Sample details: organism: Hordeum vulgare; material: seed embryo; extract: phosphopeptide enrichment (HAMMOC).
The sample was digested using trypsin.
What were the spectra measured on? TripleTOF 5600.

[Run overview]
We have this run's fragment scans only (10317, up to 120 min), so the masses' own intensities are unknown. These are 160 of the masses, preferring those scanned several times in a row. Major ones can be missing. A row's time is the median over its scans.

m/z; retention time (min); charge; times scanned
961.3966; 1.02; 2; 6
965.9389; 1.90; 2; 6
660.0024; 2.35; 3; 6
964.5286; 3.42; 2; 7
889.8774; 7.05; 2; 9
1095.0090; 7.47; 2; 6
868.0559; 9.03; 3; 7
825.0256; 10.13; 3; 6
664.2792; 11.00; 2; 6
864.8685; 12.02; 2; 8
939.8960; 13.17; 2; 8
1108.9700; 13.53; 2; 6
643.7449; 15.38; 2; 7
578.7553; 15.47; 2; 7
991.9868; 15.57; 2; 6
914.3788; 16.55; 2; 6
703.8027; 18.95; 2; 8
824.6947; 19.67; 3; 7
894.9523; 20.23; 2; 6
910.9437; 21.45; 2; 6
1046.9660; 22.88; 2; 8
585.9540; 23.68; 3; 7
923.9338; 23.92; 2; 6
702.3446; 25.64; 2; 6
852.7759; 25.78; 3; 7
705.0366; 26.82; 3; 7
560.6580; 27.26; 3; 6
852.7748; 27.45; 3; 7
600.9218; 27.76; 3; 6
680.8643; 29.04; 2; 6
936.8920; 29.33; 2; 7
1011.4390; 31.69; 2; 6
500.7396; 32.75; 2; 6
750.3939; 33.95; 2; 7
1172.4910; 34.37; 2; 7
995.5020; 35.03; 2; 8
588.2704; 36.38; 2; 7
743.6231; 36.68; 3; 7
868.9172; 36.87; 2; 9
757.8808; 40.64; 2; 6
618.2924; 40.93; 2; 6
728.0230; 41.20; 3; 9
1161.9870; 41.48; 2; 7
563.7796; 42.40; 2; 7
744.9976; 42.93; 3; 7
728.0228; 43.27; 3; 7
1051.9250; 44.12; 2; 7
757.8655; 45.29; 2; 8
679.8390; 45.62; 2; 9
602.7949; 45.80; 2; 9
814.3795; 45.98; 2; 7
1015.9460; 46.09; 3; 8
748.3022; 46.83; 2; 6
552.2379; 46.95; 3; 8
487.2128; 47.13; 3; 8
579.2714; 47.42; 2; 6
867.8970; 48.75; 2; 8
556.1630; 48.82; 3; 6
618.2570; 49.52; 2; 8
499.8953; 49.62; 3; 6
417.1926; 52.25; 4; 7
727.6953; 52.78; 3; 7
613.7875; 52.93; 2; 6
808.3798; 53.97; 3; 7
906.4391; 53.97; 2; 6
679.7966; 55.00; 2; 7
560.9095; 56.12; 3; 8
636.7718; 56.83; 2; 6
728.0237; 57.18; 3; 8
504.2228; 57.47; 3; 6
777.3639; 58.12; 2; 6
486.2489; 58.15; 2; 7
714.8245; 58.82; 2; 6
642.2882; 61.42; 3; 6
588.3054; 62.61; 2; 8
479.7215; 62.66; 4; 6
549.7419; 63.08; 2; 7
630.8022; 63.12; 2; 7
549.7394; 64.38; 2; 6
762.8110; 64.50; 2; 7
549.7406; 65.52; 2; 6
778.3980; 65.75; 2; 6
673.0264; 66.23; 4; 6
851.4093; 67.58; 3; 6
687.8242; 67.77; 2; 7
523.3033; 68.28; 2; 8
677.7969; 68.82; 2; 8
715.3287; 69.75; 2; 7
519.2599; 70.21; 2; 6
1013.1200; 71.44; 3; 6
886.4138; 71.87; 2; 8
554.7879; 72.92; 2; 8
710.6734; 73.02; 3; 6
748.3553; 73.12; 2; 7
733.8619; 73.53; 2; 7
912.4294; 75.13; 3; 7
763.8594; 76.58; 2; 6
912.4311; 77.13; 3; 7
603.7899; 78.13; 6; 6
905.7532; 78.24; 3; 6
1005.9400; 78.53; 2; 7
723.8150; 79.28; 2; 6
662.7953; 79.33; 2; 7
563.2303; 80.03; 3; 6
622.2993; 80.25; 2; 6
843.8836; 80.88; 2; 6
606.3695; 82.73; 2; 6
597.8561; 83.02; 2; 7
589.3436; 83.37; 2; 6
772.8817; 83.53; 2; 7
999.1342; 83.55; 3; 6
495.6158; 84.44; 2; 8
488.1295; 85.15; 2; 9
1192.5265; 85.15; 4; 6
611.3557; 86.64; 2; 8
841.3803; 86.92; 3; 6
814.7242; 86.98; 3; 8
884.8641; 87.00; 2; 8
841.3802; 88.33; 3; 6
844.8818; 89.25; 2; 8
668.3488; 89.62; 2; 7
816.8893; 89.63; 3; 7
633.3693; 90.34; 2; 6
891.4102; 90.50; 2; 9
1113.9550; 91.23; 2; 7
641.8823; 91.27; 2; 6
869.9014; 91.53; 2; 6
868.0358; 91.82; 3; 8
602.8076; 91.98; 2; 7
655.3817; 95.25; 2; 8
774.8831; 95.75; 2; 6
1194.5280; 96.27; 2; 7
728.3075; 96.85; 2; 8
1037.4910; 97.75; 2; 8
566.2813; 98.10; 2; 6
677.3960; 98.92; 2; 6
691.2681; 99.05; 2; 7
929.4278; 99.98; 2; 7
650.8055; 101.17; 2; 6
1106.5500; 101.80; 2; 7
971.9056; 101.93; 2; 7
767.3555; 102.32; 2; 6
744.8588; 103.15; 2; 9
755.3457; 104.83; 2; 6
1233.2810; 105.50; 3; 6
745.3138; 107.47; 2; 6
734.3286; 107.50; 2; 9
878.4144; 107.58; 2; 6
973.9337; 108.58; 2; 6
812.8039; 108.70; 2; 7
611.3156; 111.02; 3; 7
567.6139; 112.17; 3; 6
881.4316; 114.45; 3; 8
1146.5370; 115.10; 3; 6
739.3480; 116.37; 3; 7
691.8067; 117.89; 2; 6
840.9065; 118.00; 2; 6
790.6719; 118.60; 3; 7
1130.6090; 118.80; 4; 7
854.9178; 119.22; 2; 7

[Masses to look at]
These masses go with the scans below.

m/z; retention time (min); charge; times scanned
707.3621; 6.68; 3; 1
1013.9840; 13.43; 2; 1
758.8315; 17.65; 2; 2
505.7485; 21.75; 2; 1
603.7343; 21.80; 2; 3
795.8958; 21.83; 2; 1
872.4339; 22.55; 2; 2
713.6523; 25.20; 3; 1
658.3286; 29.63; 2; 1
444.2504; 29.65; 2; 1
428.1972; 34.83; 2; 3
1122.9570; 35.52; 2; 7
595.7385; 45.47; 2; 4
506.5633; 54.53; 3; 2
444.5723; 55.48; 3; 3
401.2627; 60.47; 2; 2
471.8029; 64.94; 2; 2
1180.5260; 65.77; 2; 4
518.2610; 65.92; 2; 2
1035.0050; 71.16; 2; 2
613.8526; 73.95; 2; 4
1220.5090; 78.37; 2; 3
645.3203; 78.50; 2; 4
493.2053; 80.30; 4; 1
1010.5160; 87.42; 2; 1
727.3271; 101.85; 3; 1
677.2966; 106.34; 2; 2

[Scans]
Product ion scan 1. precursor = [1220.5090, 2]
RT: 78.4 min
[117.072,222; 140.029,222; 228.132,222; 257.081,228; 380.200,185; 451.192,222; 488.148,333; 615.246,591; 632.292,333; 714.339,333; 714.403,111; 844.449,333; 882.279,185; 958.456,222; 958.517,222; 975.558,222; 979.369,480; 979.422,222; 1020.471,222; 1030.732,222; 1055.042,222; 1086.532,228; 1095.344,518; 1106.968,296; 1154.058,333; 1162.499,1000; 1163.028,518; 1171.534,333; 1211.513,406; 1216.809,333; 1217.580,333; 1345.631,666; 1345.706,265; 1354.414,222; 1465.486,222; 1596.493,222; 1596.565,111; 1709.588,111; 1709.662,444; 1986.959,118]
Matched peaks: b2 at 228.132, y4 at 488.148, b6 at 632.292, b7-NH3 at 714.339, b8 at 844.449, b9 at 958.517, b10 at 1086.532, y9 at 1095.344, y19++ at 1106.968, p-H3PO4++ at 1171.534, p-H2O++ at 1211.513, b11 at 1217.580, b12 at 1345.631, y12-NH3 at 1465.486, y13 at 1596.565, y14 at 1709.662
Peptide call: NLEGAFVLNQMQPEHDES(ph)SSQ
Estimated confidence: 0.35
Other contenders: NLEGAFVLNQMQPEHDESS(ph)SQ (0.30); NLEGAFVLNQMQPEHDESSS(ph)Q (0.25)
Too few site-determining ions to place the modification firmly.

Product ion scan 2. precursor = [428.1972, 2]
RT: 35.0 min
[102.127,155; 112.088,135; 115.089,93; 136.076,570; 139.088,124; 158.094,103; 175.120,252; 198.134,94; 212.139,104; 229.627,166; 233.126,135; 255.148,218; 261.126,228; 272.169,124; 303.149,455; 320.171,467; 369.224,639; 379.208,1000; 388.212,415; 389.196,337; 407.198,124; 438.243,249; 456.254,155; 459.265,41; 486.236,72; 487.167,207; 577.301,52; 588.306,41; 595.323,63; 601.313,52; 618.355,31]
Matched peaks: Imm-R-NH3 at 112.088, y1-NH3 at 158.094, y1 at 175.120, y2-NH3 at 255.148, y2 at 272.169, y3 at 369.224, p-H3PO4++ at 379.208, b4-H3PO4 at 389.196, b4 at 487.167
Peptide call: T(ph)PHAPPR
Estimated confidence: 0.90

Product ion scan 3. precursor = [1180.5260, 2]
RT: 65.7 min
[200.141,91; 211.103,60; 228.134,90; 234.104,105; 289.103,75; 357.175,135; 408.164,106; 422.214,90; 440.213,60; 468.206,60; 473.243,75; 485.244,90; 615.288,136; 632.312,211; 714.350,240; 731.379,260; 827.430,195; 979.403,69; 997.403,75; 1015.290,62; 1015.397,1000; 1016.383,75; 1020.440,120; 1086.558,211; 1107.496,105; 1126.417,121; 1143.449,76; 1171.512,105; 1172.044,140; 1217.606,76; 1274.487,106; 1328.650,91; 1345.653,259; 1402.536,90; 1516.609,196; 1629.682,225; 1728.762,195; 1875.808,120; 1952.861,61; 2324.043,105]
Matched peaks: a2 at 200.141, b2 at 228.134, b3 at 357.175, y4 at 408.164, b5-NH3 at 468.206, b5 at 485.244, b6-NH3 at 615.288, b6 at 632.312, b7-NH3 at 714.350, b7 at 731.379, b8-NH3 at 827.430, y9-H2O at 997.403, y9 at 1015.397, b18++ at 1020.440, b10 at 1086.558, b20++ at 1107.496, y10-NH3 at 1126.417, y10 at 1143.449, p-H2O++ at 1171.512, b11 at 1217.606, y11 at 1274.487, b12-NH3 at 1328.650, b12 at 1345.653, y12 at 1402.536, y13 at 1516.609, y14 at 1629.682, y15 at 1728.762, y16 at 1875.808, b17 at 1952.861
Peptide call: NLEGAFVLNQMQPEHDESSSQ
Estimated confidence: 0.99

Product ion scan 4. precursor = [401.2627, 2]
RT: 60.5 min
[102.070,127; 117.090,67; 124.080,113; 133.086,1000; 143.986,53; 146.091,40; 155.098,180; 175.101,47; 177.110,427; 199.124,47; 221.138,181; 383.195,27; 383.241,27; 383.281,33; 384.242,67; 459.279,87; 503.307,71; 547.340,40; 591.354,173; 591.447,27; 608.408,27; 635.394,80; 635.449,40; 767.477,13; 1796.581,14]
Matched peaks: -
Peptide call: no peptide assigned

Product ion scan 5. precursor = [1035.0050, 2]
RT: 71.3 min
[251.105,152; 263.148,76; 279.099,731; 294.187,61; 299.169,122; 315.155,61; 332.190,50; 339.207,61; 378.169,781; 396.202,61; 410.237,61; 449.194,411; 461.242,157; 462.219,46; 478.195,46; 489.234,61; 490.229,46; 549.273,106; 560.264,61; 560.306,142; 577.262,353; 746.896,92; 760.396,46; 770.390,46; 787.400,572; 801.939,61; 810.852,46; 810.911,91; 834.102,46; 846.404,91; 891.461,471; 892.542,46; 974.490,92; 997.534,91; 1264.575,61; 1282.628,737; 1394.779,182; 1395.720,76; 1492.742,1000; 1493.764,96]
Matched peaks: a2 at 251.105, b2 at 279.099, y3 at 332.190, b3 at 378.169, y4 at 461.242, a5 at 549.273, y5 at 560.306, b5 at 577.262, b7 at 787.400, y14++ at 810.911, y8 at 891.461, y9-H3PO4 at 974.490, b9 at 997.534, y11-H2O at 1264.575, y11 at 1282.628, y13-H3PO4 at 1394.779, y13 at 1492.742
Peptide call: DYVAQPLPLT(ph)PAYVEQGK
Estimated confidence: 0.99

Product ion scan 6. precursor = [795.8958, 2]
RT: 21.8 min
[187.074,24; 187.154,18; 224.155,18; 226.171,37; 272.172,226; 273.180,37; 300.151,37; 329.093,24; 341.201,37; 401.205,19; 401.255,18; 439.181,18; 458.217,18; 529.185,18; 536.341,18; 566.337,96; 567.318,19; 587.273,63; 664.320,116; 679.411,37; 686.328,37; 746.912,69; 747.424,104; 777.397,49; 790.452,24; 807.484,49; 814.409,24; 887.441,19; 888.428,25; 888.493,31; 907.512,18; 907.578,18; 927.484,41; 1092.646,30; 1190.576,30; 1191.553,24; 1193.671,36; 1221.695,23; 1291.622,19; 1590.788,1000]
Matched peaks: b2 at 187.074, y2 at 272.172, b3 at 300.151, b4 at 401.205, b5 at 458.217, y5-H3PO4 at 566.337, b6 at 587.273, y5 at 664.320, b7 at 686.328, p-H3PO4++ at 746.912, y6 at 777.397, y7-H3PO4 at 807.484, b8 at 814.409, y7-H2O at 887.441, y7-NH3 at 888.428, b9 at 927.484, y10 at 1190.576, y11-H3PO4 at 1193.671, y11 at 1291.622, p at 1590.788
Peptide call: DALTGEVQLPKS(ph)PR
Estimated confidence: 0.99

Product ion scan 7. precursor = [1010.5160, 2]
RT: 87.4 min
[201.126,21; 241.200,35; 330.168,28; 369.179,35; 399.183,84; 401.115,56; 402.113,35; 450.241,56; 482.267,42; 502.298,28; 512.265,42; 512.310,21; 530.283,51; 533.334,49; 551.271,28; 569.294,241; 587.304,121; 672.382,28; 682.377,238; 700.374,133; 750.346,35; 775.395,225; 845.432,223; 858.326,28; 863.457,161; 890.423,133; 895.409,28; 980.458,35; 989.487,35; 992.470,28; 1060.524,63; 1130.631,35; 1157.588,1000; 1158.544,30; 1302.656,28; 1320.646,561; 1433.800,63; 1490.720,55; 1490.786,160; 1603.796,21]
Matched peaks: b2 at 201.126, internal-ISE at 330.168, b4-H2O at 399.183, b5-H2O at 512.265, b5 at 530.283, b6-H2O at 569.294, b6 at 587.304, b7-H2O at 682.377, b7 at 700.374, y7 at 775.395, b8-H2O at 845.432, b8 at 863.457, y8 at 890.423, y9 at 989.487, y10 at 1060.524, b11 at 1130.631, y11 at 1157.588, y12-H2O at 1302.656, y12 at 1320.646, y14 at 1490.720
Peptide call: SISELGIYPAVDPLDSTSR
Estimated confidence: 0.98

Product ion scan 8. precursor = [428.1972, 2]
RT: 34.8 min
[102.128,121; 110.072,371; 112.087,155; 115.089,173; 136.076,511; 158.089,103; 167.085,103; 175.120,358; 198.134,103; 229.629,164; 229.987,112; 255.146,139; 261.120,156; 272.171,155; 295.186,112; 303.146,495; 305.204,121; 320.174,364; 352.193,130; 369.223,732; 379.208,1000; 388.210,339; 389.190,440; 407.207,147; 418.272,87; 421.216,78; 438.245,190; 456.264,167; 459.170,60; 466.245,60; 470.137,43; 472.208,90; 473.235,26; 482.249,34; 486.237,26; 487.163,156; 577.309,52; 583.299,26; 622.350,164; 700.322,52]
Same precursor as scan 2 and at about the same time. The peaks in common include that scan's b4, y1, y2 and y3.
Matched peaks: Imm-H at 110.072, Imm-R-NH3 at 112.087, y1-NH3 at 158.089, y1 at 175.120, y2-NH3 at 255.146, y2 at 272.171, y3-NH3 at 352.193, y3 at 369.223, p-H3PO4++ at 379.208, b4-H3PO4 at 389.190, b5-H3PO4 at 486.237, b4 at 487.163, b6-H3PO4 at 583.299
Peptide call: T(ph)PHAPPR
Estimated confidence: 0.90

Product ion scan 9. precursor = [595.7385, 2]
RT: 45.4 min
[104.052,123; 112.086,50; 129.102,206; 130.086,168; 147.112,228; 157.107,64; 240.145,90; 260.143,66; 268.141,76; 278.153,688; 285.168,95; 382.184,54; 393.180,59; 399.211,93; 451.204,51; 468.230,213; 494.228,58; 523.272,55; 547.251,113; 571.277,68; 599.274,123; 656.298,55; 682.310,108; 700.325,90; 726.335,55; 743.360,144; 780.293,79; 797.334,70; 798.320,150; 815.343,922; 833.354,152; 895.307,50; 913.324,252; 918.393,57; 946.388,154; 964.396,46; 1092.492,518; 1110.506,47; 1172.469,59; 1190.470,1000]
Matched peaks: Imm-M at 104.052, Imm-R-NH3 at 112.086, y1-H2O at 129.102, y1-NH3 at 130.086, y1 at 147.112, y2-H2O at 260.143, b2-NH3 at 268.141, y2 at 278.153, b2 at 285.168, b3-NH3 at 382.184, y3 at 393.180, b3 at 399.211, b4-H3PO4 at 468.230, y4 at 494.228, b5-H3PO4 at 599.274, b6-H3PO4 at 700.325, b6-H2O at 780.293, b7-H3PO4 at 815.343, b7-H2O at 895.307, b7 at 913.324, b8-H3PO4 at 946.388, p at 1190.470
Peptide call: RQNS(ph)MTDMK
Estimated confidence: 0.99

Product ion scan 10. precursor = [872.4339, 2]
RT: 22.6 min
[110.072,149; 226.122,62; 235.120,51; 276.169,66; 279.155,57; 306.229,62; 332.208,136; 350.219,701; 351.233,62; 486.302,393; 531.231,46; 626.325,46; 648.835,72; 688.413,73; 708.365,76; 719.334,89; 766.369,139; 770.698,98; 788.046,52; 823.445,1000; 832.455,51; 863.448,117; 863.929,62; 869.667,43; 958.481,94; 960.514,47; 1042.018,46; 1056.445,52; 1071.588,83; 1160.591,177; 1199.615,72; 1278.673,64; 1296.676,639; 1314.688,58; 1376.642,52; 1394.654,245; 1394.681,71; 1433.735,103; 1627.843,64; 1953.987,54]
Matched peaks: Imm-H at 110.072, internal-HP at 235.120, y2 at 276.169, b3-H2O at 332.208, b3 at 350.219, y4 at 486.302, y12-H3PO4++ at 648.835, b6 at 688.413, y13++ at 766.369, p-H3PO4++ at 823.445, b8 at 832.455, p-NH3++ at 863.929, y9-H3PO4 at 958.481, b9 at 960.514, y9 at 1056.445, b11-H3PO4 at 1160.591, y11-H3PO4 at 1199.615, y12-H3PO4 at 1296.676, y12-H2O at 1376.642, y12 at 1394.654, y13-H3PO4 at 1433.735
Peptide call: VLHPQLSGQMS(ph)PLTR
Estimated confidence: 0.98

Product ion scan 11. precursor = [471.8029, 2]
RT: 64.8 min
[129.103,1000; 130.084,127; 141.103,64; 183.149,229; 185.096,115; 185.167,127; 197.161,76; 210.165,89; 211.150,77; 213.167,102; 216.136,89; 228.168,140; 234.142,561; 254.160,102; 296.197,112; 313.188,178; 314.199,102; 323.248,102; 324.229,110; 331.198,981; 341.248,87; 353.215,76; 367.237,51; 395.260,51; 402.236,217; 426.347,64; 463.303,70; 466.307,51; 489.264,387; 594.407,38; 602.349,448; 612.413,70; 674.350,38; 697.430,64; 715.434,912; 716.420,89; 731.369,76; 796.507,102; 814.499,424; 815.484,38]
Matched peaks: y1-H2O at 129.103, y1-NH3 at 130.084, y2-H2O at 216.136, b2 at 228.168, y2 at 234.142, y3-H2O at 313.188, b3-H2O at 323.248, b3-NH3 at 324.229, y3 at 331.198, b3 at 341.248, y4 at 402.236, y5 at 489.264, b6-H2O at 594.407, y6 at 602.349, b6 at 612.413, y7-H2O at 697.430, y7 at 715.434, b8 at 796.507, y8 at 814.499
Peptide call: KVIISAPSK
Estimated confidence: 0.99

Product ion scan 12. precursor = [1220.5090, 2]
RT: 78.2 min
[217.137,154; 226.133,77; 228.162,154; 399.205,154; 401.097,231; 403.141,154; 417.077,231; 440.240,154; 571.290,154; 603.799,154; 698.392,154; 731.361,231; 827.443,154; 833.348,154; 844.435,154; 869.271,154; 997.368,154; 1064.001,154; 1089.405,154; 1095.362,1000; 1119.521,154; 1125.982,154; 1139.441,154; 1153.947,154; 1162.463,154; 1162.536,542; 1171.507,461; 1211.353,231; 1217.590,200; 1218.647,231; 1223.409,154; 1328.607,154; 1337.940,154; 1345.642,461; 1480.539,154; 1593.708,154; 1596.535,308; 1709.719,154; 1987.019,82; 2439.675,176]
Matched peaks: y3 at 401.097, b7 at 731.361, b8-NH3 at 827.443, b8 at 844.435, y7 at 869.271, y9-H3PO4 at 997.368, y9 at 1095.362, p-H3PO4++ at 1171.507, b11 at 1217.590, y10 at 1223.409, b12-NH3 at 1328.607, b12 at 1345.642, y13 at 1596.535
Peptide call: NLEGAFVLNQMQPEHDESS(ph)SQ
Estimated confidence: 0.35
Other contenders: NLEGAFVLNQMQPEHDES(ph)SSQ (0.30); NLEGAFVLNQMQPEHDESSS(ph)Q (0.30)
Too few site-determining ions to place the modification firmly.

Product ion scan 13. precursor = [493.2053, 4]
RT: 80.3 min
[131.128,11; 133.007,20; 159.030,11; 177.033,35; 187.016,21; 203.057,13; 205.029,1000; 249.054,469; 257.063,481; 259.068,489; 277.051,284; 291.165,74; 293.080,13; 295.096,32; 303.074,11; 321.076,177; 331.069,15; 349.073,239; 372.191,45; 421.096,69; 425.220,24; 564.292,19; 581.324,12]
Matched peaks: -
Peptide call: unidentified

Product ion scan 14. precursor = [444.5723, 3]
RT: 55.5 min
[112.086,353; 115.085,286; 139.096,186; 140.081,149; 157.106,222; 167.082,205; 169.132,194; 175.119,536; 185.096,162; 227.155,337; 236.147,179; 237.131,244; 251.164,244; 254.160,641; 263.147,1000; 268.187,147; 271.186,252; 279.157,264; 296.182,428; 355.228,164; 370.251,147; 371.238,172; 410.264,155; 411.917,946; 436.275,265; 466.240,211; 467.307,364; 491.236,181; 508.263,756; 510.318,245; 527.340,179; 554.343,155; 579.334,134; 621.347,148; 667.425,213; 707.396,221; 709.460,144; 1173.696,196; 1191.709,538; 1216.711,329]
Matched peaks: Imm-R-NH3 at 112.086, b2++ at 157.106, y1 at 175.119, internal-RP at 254.160, b4++ at 263.147, b2-NH3 at 296.182, y6-H3PO4++ at 355.228, b3 at 410.264, p-H3PO4+++ at 411.917, b4-NH3 at 508.263, y4-NH3 at 510.318, y4 at 527.340, b5-NH3 at 621.347, b6-H3PO4 at 707.396
Peptide call: RRPDLS(ph)PVRR
Estimated confidence: 0.99

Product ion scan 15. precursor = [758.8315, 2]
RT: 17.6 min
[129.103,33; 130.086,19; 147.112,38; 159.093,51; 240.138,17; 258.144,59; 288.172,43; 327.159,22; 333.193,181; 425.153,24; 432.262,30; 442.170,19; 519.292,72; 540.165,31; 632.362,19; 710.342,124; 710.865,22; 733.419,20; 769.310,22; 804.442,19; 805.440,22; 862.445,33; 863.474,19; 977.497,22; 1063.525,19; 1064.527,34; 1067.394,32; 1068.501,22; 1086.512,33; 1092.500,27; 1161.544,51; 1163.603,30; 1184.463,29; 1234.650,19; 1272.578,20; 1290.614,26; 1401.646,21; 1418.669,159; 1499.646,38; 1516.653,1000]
Matched peaks: y1-H2O at 129.103, y1-NH3 at 130.086, y1 at 147.112, Imm-W at 159.093, b2-H2O at 240.138, b2 at 258.144, y2 at 333.193, y3 at 432.262, y4 at 519.292, b4 at 540.165, y6 at 733.419, y8 at 977.497, b9-H2O at 1067.394, b10-H3PO4 at 1086.512, y9 at 1092.500, y10-H3PO4 at 1161.544, b10 at 1184.463, b11-H3PO4 at 1272.578, p at 1516.653
Peptide call: KES(ph)DDETLSVWK
Estimated confidence: 0.99

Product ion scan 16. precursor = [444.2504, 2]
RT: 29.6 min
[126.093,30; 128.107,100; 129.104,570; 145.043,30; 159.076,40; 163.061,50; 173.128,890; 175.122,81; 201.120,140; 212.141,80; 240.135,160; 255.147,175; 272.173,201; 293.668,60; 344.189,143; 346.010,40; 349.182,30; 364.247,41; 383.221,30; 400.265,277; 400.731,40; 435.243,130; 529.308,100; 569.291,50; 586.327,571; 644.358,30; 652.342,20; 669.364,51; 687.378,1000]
Matched peaks: internal-TG at 159.076, a2 at 173.128, y1 at 175.122, b2 at 201.120, y2-NH3 at 255.147, y2 at 272.173, y5++ at 293.668, y6++ at 344.189, y3 at 400.265, y7++ at 400.731, p-H2O++ at 435.243, y4 at 529.308, y5 at 586.327, y6-H2O at 669.364, y6 at 687.378
Peptide call: SLTGEKPR
Estimated confidence: 0.99

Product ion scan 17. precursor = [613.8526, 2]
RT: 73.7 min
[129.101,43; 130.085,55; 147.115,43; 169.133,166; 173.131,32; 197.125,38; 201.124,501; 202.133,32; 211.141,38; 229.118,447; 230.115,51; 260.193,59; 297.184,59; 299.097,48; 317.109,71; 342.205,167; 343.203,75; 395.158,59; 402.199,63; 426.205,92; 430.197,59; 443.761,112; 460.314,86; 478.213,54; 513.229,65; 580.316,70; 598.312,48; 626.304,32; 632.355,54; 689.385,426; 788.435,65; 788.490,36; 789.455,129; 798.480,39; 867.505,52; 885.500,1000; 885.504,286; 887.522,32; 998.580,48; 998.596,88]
Matched peaks: y1-H2O at 129.101, y1-NH3 at 130.085, y1 at 147.115, a2 at 201.124, b2 at 229.118, y2 at 260.193, internal-GGDS at 317.109, b3 at 342.205, y4 at 460.314, internal-PVGGDS at 513.229, y6 at 632.355, y7 at 689.385, y8 at 788.435, y9-H2O at 867.505, y9 at 885.504, y10 at 998.580
Peptide call: DLLPVGGDSLLK
Estimated confidence: 0.99

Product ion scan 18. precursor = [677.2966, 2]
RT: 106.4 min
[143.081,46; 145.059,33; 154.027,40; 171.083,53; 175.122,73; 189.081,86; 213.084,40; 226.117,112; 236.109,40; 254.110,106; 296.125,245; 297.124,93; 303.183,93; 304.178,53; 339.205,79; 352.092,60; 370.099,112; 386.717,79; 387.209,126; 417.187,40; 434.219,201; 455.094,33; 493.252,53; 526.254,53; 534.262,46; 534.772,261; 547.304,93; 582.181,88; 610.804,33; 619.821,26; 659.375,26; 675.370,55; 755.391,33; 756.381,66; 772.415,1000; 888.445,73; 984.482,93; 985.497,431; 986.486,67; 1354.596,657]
Matched peaks: y1 at 175.122, internal-PQ at 226.117, y2 at 303.183, internal-PQL at 339.205, b3-H2O at 352.092, b3 at 370.099, y6++ at 386.717, y3-NH3 at 417.187, y3 at 434.219, y9-H3PO4++ at 534.262, y4 at 547.304, b5 at 582.181, y5 at 675.370, y6-NH3 at 755.391, y6 at 772.415, y8 at 984.482
Peptide call: STT(ph)PDPQLMQR
Estimated confidence: 0.65
Other contenders: ST(ph)TPDPQLMQR (0.15); S(ph)TTPDPQLMQR (0.15)
Too few site-determining ions to place the modification firmly.

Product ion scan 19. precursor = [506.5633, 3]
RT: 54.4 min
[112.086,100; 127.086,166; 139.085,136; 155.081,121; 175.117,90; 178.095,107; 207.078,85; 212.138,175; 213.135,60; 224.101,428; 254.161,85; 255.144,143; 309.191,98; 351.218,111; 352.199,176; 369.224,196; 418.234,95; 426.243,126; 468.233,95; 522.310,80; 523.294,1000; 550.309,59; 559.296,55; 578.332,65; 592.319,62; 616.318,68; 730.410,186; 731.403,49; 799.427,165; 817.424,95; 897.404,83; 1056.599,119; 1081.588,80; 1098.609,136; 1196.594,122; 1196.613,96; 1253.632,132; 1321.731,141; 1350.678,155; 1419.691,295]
Matched peaks: Imm-R-NH3 at 112.086, internal-PG-CO at 127.086, internal-PG at 155.081, y1 at 175.117, b3-H3PO4 at 224.101, y2-H2O at 254.161, y2-NH3 at 255.144, y3-NH3 at 352.199, y3 at 369.224, y4 at 426.243, y5 at 523.294, y11-H3PO4++ at 578.332, y6-H3PO4 at 592.319, b7-H3PO4 at 730.410, b8-H3PO4 at 897.404, y10-H3PO4 at 1098.609, y10 at 1196.613, y11 at 1253.632, y12 at 1350.678
Peptide call: S(ph)PGPPRRS(ph)PGPPR
Estimated confidence: 0.99

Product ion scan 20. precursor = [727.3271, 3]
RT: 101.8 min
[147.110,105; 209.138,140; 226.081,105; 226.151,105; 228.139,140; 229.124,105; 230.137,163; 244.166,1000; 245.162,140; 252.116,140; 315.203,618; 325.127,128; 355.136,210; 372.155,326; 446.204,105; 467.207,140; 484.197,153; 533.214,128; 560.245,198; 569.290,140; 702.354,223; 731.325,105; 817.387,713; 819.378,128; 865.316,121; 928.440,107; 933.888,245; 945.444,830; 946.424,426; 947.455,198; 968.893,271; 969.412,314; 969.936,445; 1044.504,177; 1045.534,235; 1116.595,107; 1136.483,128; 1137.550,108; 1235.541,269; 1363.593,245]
Matched peaks: y1 at 147.110, y2 at 244.166, y3 at 315.203, a3 at 355.136, b9++ at 533.214, b11-H3PO4++ at 569.290, y6 at 702.354, y7 at 817.387, b7 at 865.316, y8 at 945.444, b17++ at 968.893, y9 at 1044.504, b10 at 1136.483, b11-H3PO4 at 1137.550, b11 at 1235.541, b12 at 1363.593
Peptide call: KS(ph)SHETDLSAVQDQQMAPK
Estimated confidence: 0.50
Other contenders: KSS(ph)HETDLSAVQDQQMAPK (0.30); KSSHET(ph)DLSAVQDQQMAPK (0.10); KSSHETDLS(ph)AVQDQQMAPK (0.05)
Too few site-determining ions to place the modification firmly.

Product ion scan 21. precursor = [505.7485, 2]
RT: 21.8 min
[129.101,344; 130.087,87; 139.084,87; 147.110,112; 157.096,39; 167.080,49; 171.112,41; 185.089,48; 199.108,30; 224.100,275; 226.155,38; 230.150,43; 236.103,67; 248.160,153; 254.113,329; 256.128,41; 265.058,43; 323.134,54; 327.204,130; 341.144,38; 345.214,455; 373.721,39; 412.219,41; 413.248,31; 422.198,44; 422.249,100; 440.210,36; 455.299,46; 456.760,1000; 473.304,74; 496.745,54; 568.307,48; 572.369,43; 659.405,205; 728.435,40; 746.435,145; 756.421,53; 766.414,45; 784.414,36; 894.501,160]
Matched peaks: y1-H2O at 129.101, y1-NH3 at 130.087, y1 at 147.110, internal-PS-CO at 157.096, b2-H3PO4 at 167.080, internal-PT-CO at 171.112, internal-PS at 185.089, internal-PT at 199.108, internal-KP at 226.155, y2-H2O at 230.150, y2 at 248.160, b3-H3PO4 at 254.113, b2 at 265.058, y3-H2O at 327.204, b4-H3PO4 at 341.144, y3 at 345.214, y7++ at 373.721, y8-H2O++ at 413.248, y8++ at 422.249, b5-H3PO4 at 440.210, y4-H2O at 455.299, p-H3PO4++ at 456.760, y4 at 473.304, p-H2O++ at 496.745, b6-H3PO4 at 568.307, y5 at 572.369, y6 at 659.405, y7-H2O at 728.435, y7 at 746.435, b8-H3PO4 at 766.414
Peptide call: S(ph)PSSVKPTK
Estimated confidence: 0.99

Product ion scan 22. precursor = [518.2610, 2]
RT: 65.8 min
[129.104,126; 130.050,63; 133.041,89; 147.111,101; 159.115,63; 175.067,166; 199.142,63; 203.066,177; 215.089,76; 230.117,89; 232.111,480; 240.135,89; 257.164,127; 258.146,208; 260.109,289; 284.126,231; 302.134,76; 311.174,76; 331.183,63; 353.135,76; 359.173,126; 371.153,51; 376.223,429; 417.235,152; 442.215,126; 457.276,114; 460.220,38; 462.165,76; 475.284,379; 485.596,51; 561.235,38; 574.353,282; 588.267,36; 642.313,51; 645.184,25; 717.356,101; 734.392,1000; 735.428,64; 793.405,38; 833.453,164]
Matched peaks: Imm-C(cam) at 133.041, y1 at 147.111, internal-VV at 199.142, b2 at 203.066, y2-NH3 at 258.146, b3-H2O at 284.126, b3 at 302.134, internal-VC(cam)V at 359.173, y3 at 376.223, y7++ at 417.235, y4-H2O at 457.276, internal-C(cam)VVT at 460.220, b4 at 462.165, y4 at 475.284, b5 at 561.235, y5 at 574.353, y6-NH3 at 717.356, y6 at 734.392, y7 at 833.453
Peptide call: DSVC(cam)VVTQK
Estimated confidence: 0.99

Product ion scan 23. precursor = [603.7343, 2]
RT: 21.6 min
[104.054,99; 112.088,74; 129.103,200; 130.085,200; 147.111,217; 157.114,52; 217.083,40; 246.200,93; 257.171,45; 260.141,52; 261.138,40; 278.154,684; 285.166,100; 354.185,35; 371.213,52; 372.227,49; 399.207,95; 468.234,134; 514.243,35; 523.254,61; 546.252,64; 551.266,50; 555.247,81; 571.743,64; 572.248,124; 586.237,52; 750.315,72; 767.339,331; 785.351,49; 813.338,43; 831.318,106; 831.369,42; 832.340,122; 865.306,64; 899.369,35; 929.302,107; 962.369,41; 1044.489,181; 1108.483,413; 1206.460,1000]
Relative to scan 9, the neutral mass is about 15.99 Da heavier. Recurring here: scan 9's b2, b3, y1 and y2. Shifted by that mass: scan 9's b7 to 929.302.
Matched peaks: Imm-M at 104.054, y1-H2O at 129.103, y1-NH3 at 130.085, y1 at 147.111, a2 at 257.171, y2-H2O at 260.141, y2 at 278.154, b2 at 285.166, a3 at 371.213, b3 at 399.207, b4-H3PO4 at 468.234, b7-H3PO4 at 831.318, b7 at 929.302, b8-H3PO4 at 962.369, p at 1206.460
Peptide call: RQNS(ph)M(ox)TDMK
Estimated confidence: 0.90
Other contenders: RQNSM(ox)T(ph)DMK (0.05)
Too few site-determining ions to place the modification firmly.

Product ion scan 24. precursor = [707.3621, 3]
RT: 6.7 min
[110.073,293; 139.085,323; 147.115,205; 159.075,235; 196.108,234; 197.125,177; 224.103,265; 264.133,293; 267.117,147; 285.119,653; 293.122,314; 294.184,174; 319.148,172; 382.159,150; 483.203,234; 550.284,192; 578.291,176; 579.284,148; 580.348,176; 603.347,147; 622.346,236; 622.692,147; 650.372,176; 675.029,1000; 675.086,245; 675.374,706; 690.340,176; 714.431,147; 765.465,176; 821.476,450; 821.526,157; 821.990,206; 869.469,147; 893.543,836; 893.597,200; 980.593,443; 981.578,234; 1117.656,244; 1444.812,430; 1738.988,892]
Matched peaks: Imm-H at 110.073, y1 at 147.115, b2 at 159.075, b4-H3PO4 at 285.119, internal-PPV at 294.184, b7-H3PO4 at 578.291, y8 at 893.543, y9 at 980.593, y10 at 1117.656, y13 at 1444.812
Peptide call: ASGS(ph)PPVPVMHSPPRPVTVK
Estimated confidence: 0.85

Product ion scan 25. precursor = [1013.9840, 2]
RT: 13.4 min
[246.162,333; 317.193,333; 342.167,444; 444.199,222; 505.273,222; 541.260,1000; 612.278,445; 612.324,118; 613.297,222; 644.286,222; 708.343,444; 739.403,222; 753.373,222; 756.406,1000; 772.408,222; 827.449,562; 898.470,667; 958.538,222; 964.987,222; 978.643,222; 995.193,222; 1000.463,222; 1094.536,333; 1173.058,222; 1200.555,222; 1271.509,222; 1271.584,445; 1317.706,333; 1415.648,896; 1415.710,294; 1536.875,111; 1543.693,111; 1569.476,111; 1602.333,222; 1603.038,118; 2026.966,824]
Matched peaks: y3 at 317.193, b3 at 342.167, b6 at 541.260, y14++ at 708.343, y7 at 756.406, y8 at 827.449, y9 at 898.470, p-H3PO4++ at 964.987, b14 at 1271.584, y14-H3PO4 at 1317.706, y14 at 1415.648, p at 2026.966
Peptide call: (ac)-TTPAAGAPGS(ph)PVAAPDQVAAR
Estimated confidence: 0.90

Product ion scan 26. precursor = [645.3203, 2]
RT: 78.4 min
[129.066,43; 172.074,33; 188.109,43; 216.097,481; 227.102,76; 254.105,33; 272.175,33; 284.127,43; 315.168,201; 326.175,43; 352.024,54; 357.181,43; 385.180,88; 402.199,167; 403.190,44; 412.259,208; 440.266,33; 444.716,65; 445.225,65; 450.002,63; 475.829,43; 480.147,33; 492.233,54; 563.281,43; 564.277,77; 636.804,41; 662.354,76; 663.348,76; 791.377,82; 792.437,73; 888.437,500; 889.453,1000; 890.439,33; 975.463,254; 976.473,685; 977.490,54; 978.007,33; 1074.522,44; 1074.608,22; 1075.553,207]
Matched peaks: b2 at 216.097, b3 at 315.168, b4 at 402.199, y8++ at 444.716, y4 at 492.233, y5 at 563.281, p-NH3++ at 636.804, y6 at 662.354, y7 at 791.377, y8 at 888.437, y9 at 975.463, y10 at 1074.522
Peptide call: TNVSPEVAESTR
Estimated confidence: 0.99

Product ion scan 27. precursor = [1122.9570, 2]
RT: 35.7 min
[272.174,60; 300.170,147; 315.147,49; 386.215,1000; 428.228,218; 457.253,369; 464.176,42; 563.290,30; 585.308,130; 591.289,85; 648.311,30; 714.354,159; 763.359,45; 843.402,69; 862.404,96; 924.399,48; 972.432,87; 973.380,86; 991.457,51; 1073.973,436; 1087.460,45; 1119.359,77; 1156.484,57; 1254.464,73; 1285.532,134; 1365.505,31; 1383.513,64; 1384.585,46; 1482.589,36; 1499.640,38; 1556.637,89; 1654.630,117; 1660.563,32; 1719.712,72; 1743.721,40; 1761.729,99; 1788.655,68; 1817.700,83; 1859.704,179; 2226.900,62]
Matched peaks: a2 at 272.174, b2 at 300.170, internal-WQ at 315.147, y4 at 386.215, b3 at 428.228, y5 at 457.253, internal-QYGD at 464.176, y6 at 585.308, b4 at 591.289, b5 at 648.311, y7 at 714.354, y8 at 843.402, b7 at 862.404, y17-H3PO4++ at 924.399, y9 at 972.432, y17++ at 973.380, b8 at 991.457, p-H3PO4++ at 1073.973, y10 at 1087.460, y11-H3PO4 at 1156.484, y11 at 1254.464, y12-H3PO4 at 1285.532, y12-H2O at 1365.505, y12 at 1383.513, y13-H3PO4 at 1384.585, y13 at 1482.589, y14-H3PO4 at 1499.640, y15-H3PO4 at 1556.637, y15 at 1654.630, y16-H3PO4 at 1719.712, b15-H3PO4 at 1761.729, b14 at 1788.655, y16 at 1817.700, b15 at 1859.704
Peptide call: LWQYGDVES(ph)DEEEQAPGGR
Estimated confidence: 0.99

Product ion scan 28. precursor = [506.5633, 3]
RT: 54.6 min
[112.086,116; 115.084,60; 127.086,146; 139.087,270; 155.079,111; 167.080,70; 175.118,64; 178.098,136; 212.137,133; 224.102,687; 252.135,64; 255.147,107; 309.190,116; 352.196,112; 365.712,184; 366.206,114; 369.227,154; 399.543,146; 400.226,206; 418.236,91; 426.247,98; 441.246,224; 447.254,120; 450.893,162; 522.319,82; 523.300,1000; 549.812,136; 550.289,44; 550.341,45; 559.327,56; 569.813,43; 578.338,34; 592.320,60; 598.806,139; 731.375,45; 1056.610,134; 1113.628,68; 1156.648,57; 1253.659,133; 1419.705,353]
The same precursor as scan 19 and at about the same time. Recurring here: that scan's y1, y3, y4 and y5.
Matched peaks: Imm-R-NH3 at 112.086, b2-H3PO4 at 167.080, y1 at 175.118, b3-H3PO4 at 224.102, internal-PGP at 252.135, y2-NH3 at 255.147, y3-NH3 at 352.196, b7-H3PO4++ at 365.712, y3 at 369.227, y10+++ at 399.543, y4 at 426.247, y5 at 523.300, y10-H3PO4++ at 549.812, y9++ at 550.289, y11-H3PO4++ at 578.338, y6-H3PO4 at 592.320, y10++ at 598.806
Peptide call: S(ph)PGPPRRS(ph)PGPPR
Estimated confidence: 0.99

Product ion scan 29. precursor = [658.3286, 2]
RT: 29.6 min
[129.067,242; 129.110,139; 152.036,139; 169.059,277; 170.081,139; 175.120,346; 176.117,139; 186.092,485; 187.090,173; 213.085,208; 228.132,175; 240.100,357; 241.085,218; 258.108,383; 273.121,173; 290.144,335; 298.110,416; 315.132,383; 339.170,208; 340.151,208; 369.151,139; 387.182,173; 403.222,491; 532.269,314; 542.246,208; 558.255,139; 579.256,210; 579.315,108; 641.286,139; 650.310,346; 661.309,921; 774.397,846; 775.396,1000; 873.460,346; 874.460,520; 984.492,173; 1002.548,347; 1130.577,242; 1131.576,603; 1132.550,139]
Matched peaks: b2-NH3 at 169.059, y1 at 175.120, y2-NH3 at 273.121, y2 at 290.144, b3 at 315.132, y4 at 532.269, y5 at 661.309, y6 at 774.397, y7 at 873.460, y8-NH3 at 984.492, y9 at 1130.577
Peptide call: GQEQVLEELDR
Estimated confidence: 0.99

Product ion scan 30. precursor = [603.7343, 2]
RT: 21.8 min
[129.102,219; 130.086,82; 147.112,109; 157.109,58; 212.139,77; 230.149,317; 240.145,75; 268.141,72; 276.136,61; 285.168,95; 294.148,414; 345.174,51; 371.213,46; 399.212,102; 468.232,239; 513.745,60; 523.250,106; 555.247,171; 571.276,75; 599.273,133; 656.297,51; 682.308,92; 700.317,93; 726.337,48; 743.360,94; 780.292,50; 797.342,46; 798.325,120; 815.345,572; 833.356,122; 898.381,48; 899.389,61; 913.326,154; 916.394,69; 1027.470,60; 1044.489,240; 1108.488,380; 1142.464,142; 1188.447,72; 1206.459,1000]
Same precursor as scan 23 and at about the same time. A modification may sit on another residue here, which would move the fragments between the two sites. Shared peaks include that scan's b2, b3 and y1.
Matched peaks: y1-H2O at 129.102, y1-NH3 at 130.086, y1 at 147.112, y2-CH4SO at 230.149, b2-NH3 at 268.141, y2-H2O at 276.136, b2 at 285.168, y2 at 294.148, a3 at 371.213, b3 at 399.212, b4-H3PO4 at 468.232, b5-H3PO4 at 599.273, b6-H3PO4 at 700.317, b6-H2O at 780.292, b7-H3PO4 at 815.345, b7 at 913.326
Peptide call: RQNS(ph)MTDM(ox)K
Estimated confidence: 0.99

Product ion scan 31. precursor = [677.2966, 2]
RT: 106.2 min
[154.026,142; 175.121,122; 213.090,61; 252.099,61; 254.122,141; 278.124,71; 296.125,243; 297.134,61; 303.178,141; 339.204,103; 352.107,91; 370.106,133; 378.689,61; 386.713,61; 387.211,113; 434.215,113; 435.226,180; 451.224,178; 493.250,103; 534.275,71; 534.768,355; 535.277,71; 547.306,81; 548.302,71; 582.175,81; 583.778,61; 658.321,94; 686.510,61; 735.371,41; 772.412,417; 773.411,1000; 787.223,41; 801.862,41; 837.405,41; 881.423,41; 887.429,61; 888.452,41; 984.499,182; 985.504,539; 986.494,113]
Matched peaks: y1 at 175.121, y2 at 303.178, internal-PQL at 339.204, b3 at 370.106, y6++ at 386.713, y3 at 434.215, y7-H2O++ at 435.226, y9-H3PO4++ at 534.275, y4 at 547.306, b5 at 582.175, y5-NH3 at 658.321, y6 at 772.412, y7 at 887.429, y8 at 984.499
Peptide call: STT(ph)PDPQLMQR
Estimated confidence: 0.70
Other contenders: S(ph)TTPDPQLMQR (0.15); ST(ph)TPDPQLMQR (0.10)
Too few site-determining ions to place the modification firmly.

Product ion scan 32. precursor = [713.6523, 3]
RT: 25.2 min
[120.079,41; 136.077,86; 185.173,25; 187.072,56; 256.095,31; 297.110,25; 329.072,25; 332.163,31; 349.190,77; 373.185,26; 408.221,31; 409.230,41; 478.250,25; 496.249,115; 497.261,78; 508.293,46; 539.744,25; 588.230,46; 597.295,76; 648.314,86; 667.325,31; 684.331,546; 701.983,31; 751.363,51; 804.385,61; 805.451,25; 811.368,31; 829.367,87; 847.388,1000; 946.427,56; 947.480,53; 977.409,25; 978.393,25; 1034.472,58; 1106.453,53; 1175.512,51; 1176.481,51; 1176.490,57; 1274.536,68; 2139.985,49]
Matched peaks: Imm-F at 120.079, Imm-Y at 136.077, internal-GE at 187.072, y3-NH3 at 332.163, y3 at 349.190, y4-H2O at 478.250, y4 at 496.249, b5 at 508.293, b12-H2O++ at 588.230, y5 at 597.295, y6 at 684.331, b8-H3PO4 at 751.363, y7 at 847.388, b10 at 977.409, b11 at 1106.453, b13-H2O at 1274.536
Peptide call: VISHASSS(ph)AGESVYSTFSSR
Estimated confidence: 0.35
Other contenders: VISHASS(ph)SAGESVYSTFSSR (0.30); VISHAS(ph)SSAGESVYSTFSSR (0.25)
Too few site-determining ions to place the modification firmly.

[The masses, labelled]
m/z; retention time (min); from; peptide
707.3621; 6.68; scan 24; ASGS(ph)PPVPVMHSPPRPVTVK
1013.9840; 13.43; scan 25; (ac)-TTPAAGAPGS(ph)PVAAPDQVAAR
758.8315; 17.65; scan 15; KES(ph)DDETLSVWK
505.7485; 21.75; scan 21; S(ph)PSSVKPTK
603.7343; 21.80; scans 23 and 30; RQNS(ph)MTDM(ox)K
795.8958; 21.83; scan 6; DALTGEVQLPKS(ph)PR
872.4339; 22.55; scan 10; VLHPQLSGQMS(ph)PLTR
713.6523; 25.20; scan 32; VISHASSS(ph)AGESVYSTFSSR (site uncertain)
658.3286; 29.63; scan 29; GQEQVLEELDR
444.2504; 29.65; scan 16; SLTGEKPR
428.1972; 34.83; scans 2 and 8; T(ph)PHAPPR
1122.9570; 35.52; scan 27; LWQYGDVES(ph)DEEEQAPGGR
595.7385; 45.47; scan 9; RQNS(ph)MTDMK
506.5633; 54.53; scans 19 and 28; S(ph)PGPPRRS(ph)PGPPR
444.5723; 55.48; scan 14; RRPDLS(ph)PVRR
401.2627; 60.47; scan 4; unlabelled
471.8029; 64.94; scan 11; KVIISAPSK
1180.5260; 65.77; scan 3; NLEGAFVLNQMQPEHDESSSQ
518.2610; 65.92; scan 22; DSVC(cam)VVTQK
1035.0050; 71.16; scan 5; DYVAQPLPLT(ph)PAYVEQGK
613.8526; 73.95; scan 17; DLLPVGGDSLLK
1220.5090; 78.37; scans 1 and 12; NLEGAFVLNQMQPEHDESS(ph)SQ (site uncertain)
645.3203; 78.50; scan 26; TNVSPEVAESTR
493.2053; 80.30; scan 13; unlabelled
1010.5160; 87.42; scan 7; SISELGIYPAVDPLDSTSR
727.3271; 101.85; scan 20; KS(ph)SHETDLSAVQDQQMAPK (site uncertain)
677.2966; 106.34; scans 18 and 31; STT(ph)PDPQLMQR (site uncertain)